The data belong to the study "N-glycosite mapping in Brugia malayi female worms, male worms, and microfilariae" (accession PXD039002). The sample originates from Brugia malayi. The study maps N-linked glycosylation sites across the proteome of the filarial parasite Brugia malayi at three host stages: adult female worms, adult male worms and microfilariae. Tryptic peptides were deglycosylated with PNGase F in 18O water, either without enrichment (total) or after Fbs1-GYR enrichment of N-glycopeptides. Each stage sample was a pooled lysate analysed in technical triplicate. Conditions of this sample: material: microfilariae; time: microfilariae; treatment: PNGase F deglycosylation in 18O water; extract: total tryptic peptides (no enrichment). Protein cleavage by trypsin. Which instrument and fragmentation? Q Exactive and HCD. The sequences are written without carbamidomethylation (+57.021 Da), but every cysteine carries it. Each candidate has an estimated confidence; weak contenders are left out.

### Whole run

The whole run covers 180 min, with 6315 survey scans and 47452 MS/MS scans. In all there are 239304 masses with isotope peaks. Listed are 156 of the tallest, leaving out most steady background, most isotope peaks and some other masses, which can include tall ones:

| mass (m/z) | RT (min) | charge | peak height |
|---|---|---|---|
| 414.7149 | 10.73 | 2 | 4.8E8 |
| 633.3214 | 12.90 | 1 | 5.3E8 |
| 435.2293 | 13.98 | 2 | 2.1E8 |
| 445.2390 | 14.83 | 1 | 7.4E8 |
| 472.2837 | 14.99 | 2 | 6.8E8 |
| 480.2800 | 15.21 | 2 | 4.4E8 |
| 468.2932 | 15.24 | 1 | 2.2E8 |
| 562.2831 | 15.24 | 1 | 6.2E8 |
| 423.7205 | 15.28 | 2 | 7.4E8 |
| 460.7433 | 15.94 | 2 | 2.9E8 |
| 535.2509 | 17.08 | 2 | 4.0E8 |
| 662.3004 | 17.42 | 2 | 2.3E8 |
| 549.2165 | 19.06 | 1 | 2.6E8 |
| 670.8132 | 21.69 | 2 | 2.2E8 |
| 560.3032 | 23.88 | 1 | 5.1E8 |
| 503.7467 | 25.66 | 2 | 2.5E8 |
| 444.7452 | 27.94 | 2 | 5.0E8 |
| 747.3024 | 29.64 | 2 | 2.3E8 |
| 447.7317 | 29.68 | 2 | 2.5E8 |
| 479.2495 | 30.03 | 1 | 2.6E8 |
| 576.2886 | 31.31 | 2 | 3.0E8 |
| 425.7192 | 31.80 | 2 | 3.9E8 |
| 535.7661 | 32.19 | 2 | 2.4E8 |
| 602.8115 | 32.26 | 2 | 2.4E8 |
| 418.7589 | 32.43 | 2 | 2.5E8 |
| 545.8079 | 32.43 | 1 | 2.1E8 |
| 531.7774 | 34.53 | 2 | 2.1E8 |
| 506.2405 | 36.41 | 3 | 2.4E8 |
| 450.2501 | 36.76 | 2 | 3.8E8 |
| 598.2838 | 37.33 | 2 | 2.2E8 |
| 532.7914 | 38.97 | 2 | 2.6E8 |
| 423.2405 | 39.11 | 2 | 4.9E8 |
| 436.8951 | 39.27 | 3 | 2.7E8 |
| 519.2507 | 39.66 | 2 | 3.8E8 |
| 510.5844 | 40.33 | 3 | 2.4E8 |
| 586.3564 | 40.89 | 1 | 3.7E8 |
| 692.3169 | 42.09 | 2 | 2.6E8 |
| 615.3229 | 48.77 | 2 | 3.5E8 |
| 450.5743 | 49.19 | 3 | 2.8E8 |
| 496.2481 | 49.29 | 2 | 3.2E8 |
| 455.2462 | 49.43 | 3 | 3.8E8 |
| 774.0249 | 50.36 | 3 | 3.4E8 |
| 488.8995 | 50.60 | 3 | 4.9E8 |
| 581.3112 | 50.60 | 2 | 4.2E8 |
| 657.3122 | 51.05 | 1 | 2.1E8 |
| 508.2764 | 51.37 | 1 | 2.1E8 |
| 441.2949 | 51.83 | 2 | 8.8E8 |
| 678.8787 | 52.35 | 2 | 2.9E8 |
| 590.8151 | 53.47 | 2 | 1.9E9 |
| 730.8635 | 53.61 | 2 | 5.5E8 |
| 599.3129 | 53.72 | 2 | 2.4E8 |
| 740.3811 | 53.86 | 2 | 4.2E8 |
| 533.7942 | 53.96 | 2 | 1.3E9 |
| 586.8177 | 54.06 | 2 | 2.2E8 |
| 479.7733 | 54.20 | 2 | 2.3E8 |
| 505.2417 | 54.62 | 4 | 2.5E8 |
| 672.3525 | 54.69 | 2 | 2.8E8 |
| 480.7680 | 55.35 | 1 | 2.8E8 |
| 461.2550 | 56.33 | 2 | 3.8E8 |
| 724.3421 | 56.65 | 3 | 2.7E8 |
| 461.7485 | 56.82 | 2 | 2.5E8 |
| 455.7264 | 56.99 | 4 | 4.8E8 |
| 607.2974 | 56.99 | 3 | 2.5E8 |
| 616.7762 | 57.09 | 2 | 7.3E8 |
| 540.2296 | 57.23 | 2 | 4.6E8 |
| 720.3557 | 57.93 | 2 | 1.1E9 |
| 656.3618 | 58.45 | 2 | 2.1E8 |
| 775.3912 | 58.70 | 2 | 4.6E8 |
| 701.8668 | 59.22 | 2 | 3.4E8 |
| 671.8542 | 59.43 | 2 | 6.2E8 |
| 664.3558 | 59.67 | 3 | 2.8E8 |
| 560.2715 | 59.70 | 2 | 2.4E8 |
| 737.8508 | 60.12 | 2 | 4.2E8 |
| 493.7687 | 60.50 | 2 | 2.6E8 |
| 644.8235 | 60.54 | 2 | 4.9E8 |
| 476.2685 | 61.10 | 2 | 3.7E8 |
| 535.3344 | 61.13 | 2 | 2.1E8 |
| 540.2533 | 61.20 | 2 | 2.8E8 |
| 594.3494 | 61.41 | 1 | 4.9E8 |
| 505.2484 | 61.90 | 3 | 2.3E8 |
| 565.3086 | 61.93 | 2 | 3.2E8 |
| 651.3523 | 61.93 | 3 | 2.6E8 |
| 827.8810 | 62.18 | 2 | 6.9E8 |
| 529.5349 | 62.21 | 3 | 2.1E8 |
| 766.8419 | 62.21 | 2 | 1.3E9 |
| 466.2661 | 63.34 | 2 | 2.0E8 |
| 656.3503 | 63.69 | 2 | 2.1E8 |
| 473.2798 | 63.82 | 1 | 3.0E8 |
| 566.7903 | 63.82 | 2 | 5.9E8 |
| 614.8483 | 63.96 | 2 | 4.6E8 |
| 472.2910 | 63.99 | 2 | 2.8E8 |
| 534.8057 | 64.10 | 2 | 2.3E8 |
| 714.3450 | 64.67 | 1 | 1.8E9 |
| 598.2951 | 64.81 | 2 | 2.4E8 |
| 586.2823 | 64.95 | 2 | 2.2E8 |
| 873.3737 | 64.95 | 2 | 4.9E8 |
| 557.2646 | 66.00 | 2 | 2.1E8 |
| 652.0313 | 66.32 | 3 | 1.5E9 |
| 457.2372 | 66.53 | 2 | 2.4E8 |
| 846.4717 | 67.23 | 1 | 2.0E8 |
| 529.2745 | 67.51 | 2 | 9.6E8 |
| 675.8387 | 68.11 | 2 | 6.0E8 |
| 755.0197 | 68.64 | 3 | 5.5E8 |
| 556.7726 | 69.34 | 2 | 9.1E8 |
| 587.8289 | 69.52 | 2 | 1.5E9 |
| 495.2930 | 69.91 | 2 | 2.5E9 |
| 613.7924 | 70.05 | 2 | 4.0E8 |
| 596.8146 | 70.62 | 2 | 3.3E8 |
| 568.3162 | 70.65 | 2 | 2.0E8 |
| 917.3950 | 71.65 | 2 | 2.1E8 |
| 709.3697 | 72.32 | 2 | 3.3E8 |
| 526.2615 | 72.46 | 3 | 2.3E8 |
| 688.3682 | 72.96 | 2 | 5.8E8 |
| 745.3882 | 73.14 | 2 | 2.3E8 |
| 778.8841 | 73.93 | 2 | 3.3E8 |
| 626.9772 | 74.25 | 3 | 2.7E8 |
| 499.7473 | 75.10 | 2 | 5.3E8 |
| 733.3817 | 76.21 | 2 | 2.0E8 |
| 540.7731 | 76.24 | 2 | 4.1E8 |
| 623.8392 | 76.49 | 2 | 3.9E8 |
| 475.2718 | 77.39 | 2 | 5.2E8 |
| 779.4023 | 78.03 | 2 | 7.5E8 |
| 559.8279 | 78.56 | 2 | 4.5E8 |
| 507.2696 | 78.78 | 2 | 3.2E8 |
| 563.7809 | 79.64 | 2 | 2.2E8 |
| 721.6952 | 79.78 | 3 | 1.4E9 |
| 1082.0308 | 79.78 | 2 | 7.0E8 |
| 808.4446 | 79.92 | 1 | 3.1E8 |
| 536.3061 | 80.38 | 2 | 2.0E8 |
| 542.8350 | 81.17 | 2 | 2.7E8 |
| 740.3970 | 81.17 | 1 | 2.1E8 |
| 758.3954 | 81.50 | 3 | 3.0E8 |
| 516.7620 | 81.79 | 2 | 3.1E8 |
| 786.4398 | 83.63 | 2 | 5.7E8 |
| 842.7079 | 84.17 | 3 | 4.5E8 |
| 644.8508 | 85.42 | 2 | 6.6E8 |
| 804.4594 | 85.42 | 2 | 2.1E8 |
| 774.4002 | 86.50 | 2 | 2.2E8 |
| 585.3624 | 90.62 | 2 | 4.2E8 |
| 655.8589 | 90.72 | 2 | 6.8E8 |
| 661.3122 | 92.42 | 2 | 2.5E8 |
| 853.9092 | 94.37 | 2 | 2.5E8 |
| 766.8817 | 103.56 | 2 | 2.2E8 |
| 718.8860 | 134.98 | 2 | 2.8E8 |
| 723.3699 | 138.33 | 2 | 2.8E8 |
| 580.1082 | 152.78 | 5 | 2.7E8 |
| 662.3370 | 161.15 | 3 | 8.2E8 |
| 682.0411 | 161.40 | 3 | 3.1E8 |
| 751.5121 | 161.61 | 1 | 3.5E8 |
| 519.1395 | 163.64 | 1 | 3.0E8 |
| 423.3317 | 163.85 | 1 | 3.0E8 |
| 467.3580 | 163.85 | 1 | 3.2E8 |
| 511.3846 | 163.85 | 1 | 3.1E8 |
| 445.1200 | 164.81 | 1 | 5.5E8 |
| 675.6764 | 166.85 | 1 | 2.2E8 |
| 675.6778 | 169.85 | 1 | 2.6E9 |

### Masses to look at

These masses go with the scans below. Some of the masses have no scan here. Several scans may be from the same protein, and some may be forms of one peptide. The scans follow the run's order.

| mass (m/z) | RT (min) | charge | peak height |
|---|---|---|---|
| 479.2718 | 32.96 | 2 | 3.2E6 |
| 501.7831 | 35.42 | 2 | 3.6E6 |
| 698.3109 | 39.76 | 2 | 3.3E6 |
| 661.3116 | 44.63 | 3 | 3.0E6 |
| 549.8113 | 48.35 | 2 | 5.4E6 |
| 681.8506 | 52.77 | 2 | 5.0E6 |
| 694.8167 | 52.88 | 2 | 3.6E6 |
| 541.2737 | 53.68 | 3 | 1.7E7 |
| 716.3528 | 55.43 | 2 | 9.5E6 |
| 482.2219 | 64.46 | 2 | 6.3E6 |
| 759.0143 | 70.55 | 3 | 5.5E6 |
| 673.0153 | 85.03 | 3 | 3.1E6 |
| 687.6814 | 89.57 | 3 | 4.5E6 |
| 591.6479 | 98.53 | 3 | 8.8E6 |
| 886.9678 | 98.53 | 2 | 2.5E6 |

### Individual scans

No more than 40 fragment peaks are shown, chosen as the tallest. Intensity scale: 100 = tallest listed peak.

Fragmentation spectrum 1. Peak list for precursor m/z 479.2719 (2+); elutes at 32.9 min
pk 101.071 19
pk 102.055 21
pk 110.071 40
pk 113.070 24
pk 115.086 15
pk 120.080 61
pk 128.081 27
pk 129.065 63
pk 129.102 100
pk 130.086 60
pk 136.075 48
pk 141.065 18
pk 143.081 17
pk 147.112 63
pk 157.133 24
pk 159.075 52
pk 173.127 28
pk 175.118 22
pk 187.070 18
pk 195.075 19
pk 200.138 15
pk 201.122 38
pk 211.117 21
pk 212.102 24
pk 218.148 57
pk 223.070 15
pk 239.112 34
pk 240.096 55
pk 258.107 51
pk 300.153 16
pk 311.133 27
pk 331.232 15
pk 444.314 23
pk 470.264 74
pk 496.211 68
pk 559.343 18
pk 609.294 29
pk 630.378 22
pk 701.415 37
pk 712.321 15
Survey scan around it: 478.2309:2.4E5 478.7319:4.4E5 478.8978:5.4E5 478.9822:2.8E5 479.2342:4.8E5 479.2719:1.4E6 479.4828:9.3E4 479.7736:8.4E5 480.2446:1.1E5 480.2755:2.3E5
Peak labels:
  147.11 y1
  218.15 y2
  331.23 y3
  444.31 y4
  559.34 y5
  630.38 y6
  701.42 y7
  129.10 y1-H2O
  130.09 y1-NH3
  200.14 y2-H2O
  201.12 y2-NH3
  239.11 b2-H2O
  240.10 b2-NH3
  311.13 b3-NH3
  496.21 b5-H2O
  609.29 b6-H2O
  101.07 a1
  470.26 parent-H2O 2+
  115.09 internal-AA-CO
  143.08 internal-AA
  159.08 internal-AD-CO
  187.07 internal-AD
  258.11 internal-AAD
  300.15 internal-ADL
Interpretation: QQAADLIAK (almost certain)
Source protein: Bm5671, isoform c (Bma-sftb-1, A0A0J9YC49)

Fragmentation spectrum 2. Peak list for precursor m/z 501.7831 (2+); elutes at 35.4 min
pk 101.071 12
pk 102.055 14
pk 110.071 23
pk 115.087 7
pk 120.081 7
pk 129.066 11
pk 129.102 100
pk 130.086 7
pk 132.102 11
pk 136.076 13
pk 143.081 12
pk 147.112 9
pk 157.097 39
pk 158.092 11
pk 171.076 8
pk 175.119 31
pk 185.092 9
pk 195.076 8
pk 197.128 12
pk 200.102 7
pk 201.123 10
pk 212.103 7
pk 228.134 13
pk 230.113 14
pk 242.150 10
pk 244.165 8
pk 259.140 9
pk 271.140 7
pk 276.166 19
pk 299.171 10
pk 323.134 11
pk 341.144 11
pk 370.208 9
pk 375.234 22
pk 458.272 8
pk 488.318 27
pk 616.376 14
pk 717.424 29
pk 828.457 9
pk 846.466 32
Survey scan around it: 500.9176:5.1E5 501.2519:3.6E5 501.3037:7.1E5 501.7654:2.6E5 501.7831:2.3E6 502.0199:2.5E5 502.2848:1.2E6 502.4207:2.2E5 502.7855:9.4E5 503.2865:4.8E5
Peak labels:
  175.12 y1
  276.17 y2
  375.23 y3
  488.32 y4
  616.38 y5
  717.42 y6
  846.47 y7
  157.10 b2
  158.09 y1-NH3
  259.14 y2-NH3
  129.10 a2
  201.12 internal-VT
  212.10 internal-TQ-H2O
  230.11 internal-TQ
  242.15 internal-QI
  101.07 imm(Q)
  102.06 imm(E)
Interpretation: GVETQIVTR (almost certain)
Source protein: Bm5671, isoform c (Bma-sftb-1, A0A0J9YC49)

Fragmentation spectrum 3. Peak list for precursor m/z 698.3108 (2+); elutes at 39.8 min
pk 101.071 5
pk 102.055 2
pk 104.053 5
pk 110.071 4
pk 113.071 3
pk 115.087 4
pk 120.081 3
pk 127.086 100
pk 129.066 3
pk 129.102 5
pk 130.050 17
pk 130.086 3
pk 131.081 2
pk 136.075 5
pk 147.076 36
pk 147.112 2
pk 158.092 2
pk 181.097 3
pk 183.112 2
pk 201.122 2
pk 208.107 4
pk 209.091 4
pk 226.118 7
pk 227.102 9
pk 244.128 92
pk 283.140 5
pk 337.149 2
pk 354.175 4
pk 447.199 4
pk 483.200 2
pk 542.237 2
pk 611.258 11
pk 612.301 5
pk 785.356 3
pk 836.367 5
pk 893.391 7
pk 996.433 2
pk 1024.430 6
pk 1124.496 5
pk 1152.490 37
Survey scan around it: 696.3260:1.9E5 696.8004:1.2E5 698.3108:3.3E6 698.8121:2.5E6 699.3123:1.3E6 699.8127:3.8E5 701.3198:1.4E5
Peak labels: nothing assigned
Interpretation: no reliable match

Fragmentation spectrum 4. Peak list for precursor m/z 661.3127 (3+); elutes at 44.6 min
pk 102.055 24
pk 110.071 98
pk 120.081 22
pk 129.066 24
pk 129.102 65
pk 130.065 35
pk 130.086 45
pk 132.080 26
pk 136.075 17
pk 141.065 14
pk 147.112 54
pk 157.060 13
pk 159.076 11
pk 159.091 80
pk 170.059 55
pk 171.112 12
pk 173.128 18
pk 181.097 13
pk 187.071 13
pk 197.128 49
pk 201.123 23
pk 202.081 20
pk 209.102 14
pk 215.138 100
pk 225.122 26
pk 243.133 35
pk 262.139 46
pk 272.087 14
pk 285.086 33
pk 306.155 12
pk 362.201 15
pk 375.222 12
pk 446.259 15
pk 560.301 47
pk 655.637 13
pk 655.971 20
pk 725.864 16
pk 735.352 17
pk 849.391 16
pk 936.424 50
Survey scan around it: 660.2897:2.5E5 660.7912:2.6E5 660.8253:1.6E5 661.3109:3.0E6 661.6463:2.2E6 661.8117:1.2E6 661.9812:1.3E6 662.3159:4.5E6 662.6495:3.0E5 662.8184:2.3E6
Peak labels:
  147.11 y1
  362.20 y4
  560.30 y6
  725.86 y16 2+
  129.10 y1-H2O
  130.09 y1-NH3
  201.12 y2-NH3
  655.64 parent-NH3 3+
  306.16 internal-PAH
  102.06 imm(E)
  110.07 imm(H)
  159.09 imm(W)
  655.97 parent-NH3 3+ 13C
Interpretation: WDETPAHAAGVDATPTSGAK (about even)
Source protein: Bm5671, isoform c (Bma-sftb-1, A0A0J9YC49), if the peptide is right

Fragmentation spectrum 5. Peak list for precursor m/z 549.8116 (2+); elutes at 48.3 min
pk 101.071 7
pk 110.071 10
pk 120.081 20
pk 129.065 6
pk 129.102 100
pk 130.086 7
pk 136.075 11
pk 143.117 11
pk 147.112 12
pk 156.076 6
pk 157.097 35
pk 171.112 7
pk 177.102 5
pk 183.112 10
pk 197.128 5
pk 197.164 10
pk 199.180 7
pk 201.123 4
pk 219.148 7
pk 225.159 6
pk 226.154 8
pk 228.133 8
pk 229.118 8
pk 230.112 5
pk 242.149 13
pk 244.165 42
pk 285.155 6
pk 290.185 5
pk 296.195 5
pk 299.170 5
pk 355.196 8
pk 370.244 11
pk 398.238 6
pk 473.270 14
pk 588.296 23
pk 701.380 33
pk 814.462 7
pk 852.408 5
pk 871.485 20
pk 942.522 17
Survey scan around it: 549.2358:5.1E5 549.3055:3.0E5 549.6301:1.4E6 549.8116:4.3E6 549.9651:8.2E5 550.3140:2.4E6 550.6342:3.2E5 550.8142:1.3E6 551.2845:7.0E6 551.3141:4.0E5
Peak labels:
  147.11 y1
  244.17 y2
  473.27 y4
  588.30 y5
  701.38 y6
  814.46 y7
  871.49 y8
  942.52 y9
  157.10 b2
  228.13 b3
  285.16 b4
  398.24 b5
  130.09 y1-NH3
  226.15 y2-H2O
  355.20 y3-NH3
  129.10 a2
  370.24 a5
  129.07 internal-AG
  143.12 internal-VA-CO
  171.11 internal-VA
  201.12 internal-ID-CO
  229.12 internal-ID
  230.11 internal-TQ
  242.15 internal-AGL
  101.07 imm(Q)
Interpretation: GVAGLIDTQPK (almost certain)
Source protein: Bm5671, isoform c (Bma-sftb-1, A0A0J9YC49)

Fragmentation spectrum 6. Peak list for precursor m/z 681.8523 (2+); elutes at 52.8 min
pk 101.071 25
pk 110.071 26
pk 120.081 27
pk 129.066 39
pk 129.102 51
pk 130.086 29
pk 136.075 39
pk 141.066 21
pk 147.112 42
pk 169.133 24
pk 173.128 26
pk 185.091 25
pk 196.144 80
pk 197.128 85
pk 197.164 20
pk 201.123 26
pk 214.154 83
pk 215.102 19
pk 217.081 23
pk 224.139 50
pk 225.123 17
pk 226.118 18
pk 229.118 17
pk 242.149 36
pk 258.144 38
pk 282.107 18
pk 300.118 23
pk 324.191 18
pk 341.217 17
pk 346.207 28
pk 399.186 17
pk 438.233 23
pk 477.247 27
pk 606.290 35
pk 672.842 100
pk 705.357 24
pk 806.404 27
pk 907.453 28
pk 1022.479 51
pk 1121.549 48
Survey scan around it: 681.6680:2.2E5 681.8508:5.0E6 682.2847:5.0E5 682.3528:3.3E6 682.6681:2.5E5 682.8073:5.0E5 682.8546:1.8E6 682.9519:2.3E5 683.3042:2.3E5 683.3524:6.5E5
Peak labels:
  147.11 y1
  346.21 y3
  477.25 y4
  606.29 y5
  705.36 y6
  806.40 y7
  907.45 y8
  1022.48 y9
  1121.55 y10
  242.15 b2
  341.22 b3
  129.10 y1-H2O
  130.09 y1-NH3
  258.14 y2-NH3
  224.14 b2-H2O
  225.12 b2-NH3
  324.19 b3-NH3
  438.23 b4-H2O
  101.07 a1
  214.15 a2
  672.84 parent-H2O 2+
  173.13 internal-TV-CO
  201.12 internal-TV
  215.10 internal-VD
  217.08 internal-DT
  229.12 internal-VE
Interpretation: QLVDTTVEMAQK (almost certain)
Source protein: Bm5671, isoform c (Bma-sftb-1, A0A0J9YC49)

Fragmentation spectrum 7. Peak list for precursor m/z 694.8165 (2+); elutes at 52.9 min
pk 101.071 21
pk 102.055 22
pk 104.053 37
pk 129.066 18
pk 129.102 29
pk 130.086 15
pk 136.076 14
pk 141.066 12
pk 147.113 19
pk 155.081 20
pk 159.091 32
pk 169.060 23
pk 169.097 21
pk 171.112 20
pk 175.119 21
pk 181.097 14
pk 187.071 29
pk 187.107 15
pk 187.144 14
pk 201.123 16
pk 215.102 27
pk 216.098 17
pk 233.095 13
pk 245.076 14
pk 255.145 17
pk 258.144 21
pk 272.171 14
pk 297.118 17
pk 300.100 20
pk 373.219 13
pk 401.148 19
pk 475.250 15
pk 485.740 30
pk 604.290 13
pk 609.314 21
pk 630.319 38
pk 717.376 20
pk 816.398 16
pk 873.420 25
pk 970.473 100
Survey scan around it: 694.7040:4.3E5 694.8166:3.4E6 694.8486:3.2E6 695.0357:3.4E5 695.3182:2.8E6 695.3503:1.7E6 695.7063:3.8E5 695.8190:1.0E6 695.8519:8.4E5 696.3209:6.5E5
Peak labels:
  175.12 y1
  272.17 y2
  373.22 y3
  630.32 y6
  816.40 y7
  873.42 y8
  970.47 y9
  485.74 y9 2+
  187.07 b2
  255.15 y2-NH3
  169.06 b2-H2O
  300.10 b3-H2O
  401.15 b4-H2O
  102.06 a1
  101.07 internal-GA-CO
  129.07 internal-GA
  155.08 internal-PG
  233.10 internal-MT
  104.05 imm(M)
  159.09 imm(W)
Interpretation: EGMTPGWGAETPR (almost certain)
Source protein: Bm5671, isoform c (Bma-sftb-1, A0A0J9YC49)

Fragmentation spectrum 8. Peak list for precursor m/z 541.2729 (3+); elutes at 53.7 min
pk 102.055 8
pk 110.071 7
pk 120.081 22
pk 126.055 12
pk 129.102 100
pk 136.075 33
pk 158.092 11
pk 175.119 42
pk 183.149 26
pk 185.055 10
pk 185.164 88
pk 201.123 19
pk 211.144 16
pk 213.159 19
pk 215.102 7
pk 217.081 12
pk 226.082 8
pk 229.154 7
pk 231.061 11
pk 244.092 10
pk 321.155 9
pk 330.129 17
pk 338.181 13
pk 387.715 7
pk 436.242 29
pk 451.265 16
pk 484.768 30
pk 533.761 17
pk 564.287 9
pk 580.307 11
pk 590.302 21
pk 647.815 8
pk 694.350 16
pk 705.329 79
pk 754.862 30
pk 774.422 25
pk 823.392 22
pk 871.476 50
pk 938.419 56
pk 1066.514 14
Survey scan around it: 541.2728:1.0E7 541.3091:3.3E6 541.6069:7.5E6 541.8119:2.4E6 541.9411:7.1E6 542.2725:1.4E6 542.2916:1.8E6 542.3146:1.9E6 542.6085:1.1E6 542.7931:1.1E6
Peak labels:
  175.12 y1
  338.18 y2
  451.27 y3
  580.31 y4
  694.35 y5
  823.39 y6
  938.42 y7
  1066.51 y8
  533.76 y8 2+
  590.30 y9 2+
  647.82 y10 2+
  705.33 y11 2+
  754.86 y12 2+
  213.16 b2
  158.09 y1-NH3
  321.16 y2-NH3
  185.16 a2
  215.10 internal-VD
  226.08 internal-EN-H2O
  231.06 internal-DD
  244.09 internal-EN
  330.13 internal-VDD
  102.06 imm(E)
  136.08 imm(Y)
Interpretation: IVDDLKDENELYR (almost certain)
Source protein: Bm5671, isoform c (Bma-sftb-1, A0A0J9YC49)

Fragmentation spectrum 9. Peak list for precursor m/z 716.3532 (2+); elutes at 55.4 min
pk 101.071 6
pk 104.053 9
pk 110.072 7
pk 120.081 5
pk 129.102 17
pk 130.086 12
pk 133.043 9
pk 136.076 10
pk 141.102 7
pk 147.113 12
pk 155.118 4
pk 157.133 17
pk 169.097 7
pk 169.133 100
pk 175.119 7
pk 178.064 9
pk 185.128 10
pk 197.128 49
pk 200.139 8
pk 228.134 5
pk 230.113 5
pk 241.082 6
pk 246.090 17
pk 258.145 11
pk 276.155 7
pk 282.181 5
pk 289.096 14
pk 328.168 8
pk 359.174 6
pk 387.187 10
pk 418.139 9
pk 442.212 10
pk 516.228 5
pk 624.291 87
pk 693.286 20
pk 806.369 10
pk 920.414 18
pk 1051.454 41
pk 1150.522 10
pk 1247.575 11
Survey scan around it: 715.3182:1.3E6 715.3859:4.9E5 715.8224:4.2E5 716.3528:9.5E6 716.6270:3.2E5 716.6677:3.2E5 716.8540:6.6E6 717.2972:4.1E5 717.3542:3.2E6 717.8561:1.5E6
Peak labels:
  147.11 y1
  276.16 y2
  693.29 y5
  806.37 y6
  920.41 y7
  1051.45 y8
  1150.52 y9
  1247.58 y10
  624.29 y10 2+
  185.13 b2
  282.18 b3
  129.10 y1-H2O
  130.09 y1-NH3
  258.15 y2-H2O
  387.19 y3-H2O
  516.23 y4-NH3
  157.13 a2
  141.10 internal-AP-CO
  169.10 internal-AP
  169.13 internal-PV-CO
  197.13 internal-PV
  200.14 internal-NI-CO
  228.13 internal-NI
  246.09 internal-MN
  289.10 internal-CQ
  328.17 internal-PVM
  359.17 internal-MNI
  418.14 internal-CQE
  442.21 internal-PVMN
  101.07 imm(Q)
  104.05 imm(M)
  133.04 imm(C(cam))
Interpretation: LAPVMNICQEEK (almost certain)
Source protein: Bm5671, isoform c (Bma-sftb-1, A0A0J9YC49)

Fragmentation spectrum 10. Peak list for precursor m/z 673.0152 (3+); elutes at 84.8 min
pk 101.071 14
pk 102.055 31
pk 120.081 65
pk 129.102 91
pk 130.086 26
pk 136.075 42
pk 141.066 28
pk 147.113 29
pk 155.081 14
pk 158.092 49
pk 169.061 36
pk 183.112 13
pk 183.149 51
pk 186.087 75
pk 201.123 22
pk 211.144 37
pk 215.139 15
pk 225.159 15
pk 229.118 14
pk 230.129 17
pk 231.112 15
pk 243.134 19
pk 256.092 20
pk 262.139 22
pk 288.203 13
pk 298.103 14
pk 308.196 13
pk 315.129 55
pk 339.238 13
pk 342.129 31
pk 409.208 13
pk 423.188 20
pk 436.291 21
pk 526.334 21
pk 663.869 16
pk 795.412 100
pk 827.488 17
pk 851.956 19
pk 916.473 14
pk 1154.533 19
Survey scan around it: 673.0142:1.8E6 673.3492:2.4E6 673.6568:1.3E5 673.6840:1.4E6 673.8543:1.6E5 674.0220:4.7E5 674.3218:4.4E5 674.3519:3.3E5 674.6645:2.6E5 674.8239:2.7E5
Peak labels:
  147.11 y1
  262.14 y2
  409.21 y3
  1154.53 y9
  795.41 y13 2+
  851.96 y14 2+
  916.47 y15 2+
  186.09 b2
  315.13 b3
  129.10 y1-H2O
  130.09 y1-NH3
  169.06 b2-NH3
  298.10 b3-NH3
  158.09 a2
  183.15 internal-LP-CO
  201.12 internal-DI-CO
  211.14 internal-LP
  215.14 internal-EL-CO
  229.12 internal-DI
  243.13 internal-EL
  308.20 internal-LPP
  339.24 internal-PLK
  342.13 internal-PED
  436.29 internal-PPLK
  101.07 imm(Q)
  102.06 imm(E)
  120.08 imm(F)
  136.08 imm(Y)
Interpretation: NAELPPLKPEDIQYFDK (highly likely)
Source protein: Bm5671, isoform c (Bma-sftb-1, A0A0J9YC49)

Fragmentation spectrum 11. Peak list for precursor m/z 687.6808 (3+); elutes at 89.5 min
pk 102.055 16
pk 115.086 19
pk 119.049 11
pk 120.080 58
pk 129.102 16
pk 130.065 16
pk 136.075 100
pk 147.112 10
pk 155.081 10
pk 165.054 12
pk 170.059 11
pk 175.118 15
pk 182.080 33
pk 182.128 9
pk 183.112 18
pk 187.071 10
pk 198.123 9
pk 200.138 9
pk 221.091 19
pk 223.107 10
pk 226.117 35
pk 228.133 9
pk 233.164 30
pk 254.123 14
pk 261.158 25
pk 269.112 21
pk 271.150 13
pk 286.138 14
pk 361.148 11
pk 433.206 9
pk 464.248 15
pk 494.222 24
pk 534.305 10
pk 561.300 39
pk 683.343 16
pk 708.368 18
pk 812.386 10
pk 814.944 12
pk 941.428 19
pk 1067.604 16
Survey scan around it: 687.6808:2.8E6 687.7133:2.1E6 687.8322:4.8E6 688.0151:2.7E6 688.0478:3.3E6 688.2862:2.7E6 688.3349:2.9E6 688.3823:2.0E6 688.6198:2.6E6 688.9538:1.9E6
Peak labels:
  147.11 y1
  464.25 y4
  561.30 y5
  708.37 y6
  271.15 b2
  683.34 b6
  812.39 b7
  941.43 b8
  129.10 y1-H2O
  254.12 b2-NH3
  155.08 internal-PG
  187.07 internal-DA
  221.09 internal-GY
  233.16 internal-LF-CO
  261.16 internal-LF
  102.06 imm(E)
  120.08 imm(F)
  136.08 imm(Y)
Interpretation: NRPLSDEELDALFPPGYK (highly likely)
Source protein: Bm5671, isoform c (Bma-sftb-1, A0A0J9YC49)

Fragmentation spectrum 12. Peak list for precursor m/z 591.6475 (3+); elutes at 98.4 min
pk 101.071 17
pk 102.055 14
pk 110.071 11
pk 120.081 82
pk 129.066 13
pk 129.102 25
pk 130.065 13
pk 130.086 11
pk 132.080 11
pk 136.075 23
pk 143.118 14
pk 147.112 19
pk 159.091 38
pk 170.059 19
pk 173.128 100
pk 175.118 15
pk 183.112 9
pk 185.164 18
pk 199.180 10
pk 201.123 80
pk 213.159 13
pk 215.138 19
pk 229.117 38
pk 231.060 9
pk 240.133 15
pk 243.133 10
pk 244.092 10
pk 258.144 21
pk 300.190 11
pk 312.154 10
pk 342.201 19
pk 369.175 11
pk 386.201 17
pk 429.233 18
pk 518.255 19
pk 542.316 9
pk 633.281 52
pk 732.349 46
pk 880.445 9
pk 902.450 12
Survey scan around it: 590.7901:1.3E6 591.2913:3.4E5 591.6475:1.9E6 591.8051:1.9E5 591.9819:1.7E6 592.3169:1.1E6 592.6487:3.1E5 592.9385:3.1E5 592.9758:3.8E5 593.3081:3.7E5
Peak labels:
  147.11 y1
  518.26 y4
  633.28 y5
  732.35 y6
  902.45 y8
  201.12 b2
  300.19 b3
  429.23 b4
  542.32 b5
  129.10 y1-H2O
  130.09 y1-NH3
  258.14 y2-NH3
  386.20 y3-NH3
  183.11 b2-H2O
  173.13 a2
  185.16 internal-LV-CO
  213.16 internal-LV
  215.14 internal-EI-CO
  229.12 internal-VE
  231.06 internal-DD
  243.13 internal-EI
  244.09 internal-DQ
  342.20 internal-LVE
  101.07 imm(Q)
  102.06 imm(E)
Interpretation: SLVEIVETGLVDDQQK (almost certain)
Source protein: Bm5671, isoform c (Bma-sftb-1, A0A0J9YC49)

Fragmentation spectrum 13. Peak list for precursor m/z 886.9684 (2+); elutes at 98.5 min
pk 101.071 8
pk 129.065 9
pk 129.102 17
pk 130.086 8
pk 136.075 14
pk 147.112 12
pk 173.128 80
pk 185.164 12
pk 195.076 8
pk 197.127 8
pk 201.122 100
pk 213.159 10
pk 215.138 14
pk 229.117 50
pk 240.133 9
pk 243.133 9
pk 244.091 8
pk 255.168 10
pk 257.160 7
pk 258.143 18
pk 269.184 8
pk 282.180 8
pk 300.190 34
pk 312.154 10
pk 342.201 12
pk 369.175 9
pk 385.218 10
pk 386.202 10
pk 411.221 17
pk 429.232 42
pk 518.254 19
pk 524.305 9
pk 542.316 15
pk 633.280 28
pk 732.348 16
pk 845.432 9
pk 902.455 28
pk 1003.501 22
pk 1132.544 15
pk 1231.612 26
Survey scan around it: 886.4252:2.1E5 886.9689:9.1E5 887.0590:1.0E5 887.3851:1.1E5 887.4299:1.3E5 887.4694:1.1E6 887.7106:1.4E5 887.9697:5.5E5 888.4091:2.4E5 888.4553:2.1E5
The same neutral mass as scan 12, at another charge and at about the same time. Recurring here: scan 12's b3, b4, b5, y1, y4, y5, y6 and y8.
Peak labels:
  147.11 y1
  518.25 y4
  633.28 y5
  732.35 y6
  845.43 y7
  902.46 y8
  1003.50 y9
  1132.54 y10
  1231.61 y11
  201.12 b2
  300.19 b3
  429.23 b4
  542.32 b5
  129.10 y1-H2O
  130.09 y1-NH3
  257.16 y2-H2O
  258.14 y2-NH3
  385.22 y3-H2O
  386.20 y3-NH3
  282.18 b3-H2O
  411.22 b4-H2O
  524.31 b5-H2O
  173.13 a2
  185.16 internal-LV-CO
  213.16 internal-LV
  215.14 internal-EI-CO
  229.12 internal-VE
  243.13 internal-EI
  244.09 internal-DQ
  342.20 internal-LVE
  101.07 imm(Q)
Interpretation: SLVEIVETGLVDDQQK (almost certain)
Source protein: Bm5671, isoform c (Bma-sftb-1, A0A0J9YC49)

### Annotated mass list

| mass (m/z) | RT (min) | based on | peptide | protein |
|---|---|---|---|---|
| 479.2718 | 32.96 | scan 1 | QQAADLIAK | Bma-sftb-1 |
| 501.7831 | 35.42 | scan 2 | GVETQIVTR | Bma-sftb-1 |
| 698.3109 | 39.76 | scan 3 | unknown | - |
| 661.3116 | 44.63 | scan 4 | WDETPAHAAGVDATPTSGAK (uncertain) | Bma-sftb-1, if the peptide is right |
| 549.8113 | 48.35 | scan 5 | GVAGLIDTQPK | Bma-sftb-1 |
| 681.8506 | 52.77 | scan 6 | QLVDTTVEMAQK | Bma-sftb-1 |
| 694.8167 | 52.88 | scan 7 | EGMTPGWGAETPR | Bma-sftb-1 |
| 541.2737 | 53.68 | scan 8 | IVDDLKDENELYR | Bma-sftb-1 |
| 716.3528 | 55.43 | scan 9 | LAPVMNICQEEK | Bma-sftb-1 |
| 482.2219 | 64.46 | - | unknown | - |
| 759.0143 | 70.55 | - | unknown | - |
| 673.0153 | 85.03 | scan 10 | NAELPPLKPEDIQYFDK | Bma-sftb-1 |
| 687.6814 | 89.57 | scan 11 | NRPLSDEELDALFPPGYK | Bma-sftb-1 |
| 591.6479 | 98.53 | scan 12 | SLVEIVETGLVDDQQK | Bma-sftb-1 |
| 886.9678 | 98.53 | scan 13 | SLVEIVETGLVDDQQK | Bma-sftb-1 |

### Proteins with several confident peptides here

- Scans 1, 2, 5, 6, 7, 8, 9, 10, 11, 12 and 13: 10 peptides of Bm5671, isoform c (Bma-sftb-1, A0A0J9YC49). These scans cover residues 5-13, 299-311, 419-436, 485-512, 720-735, 867-878, 888-900 and 984-1004 of its 1339 residues. Scan 4 may belong here too.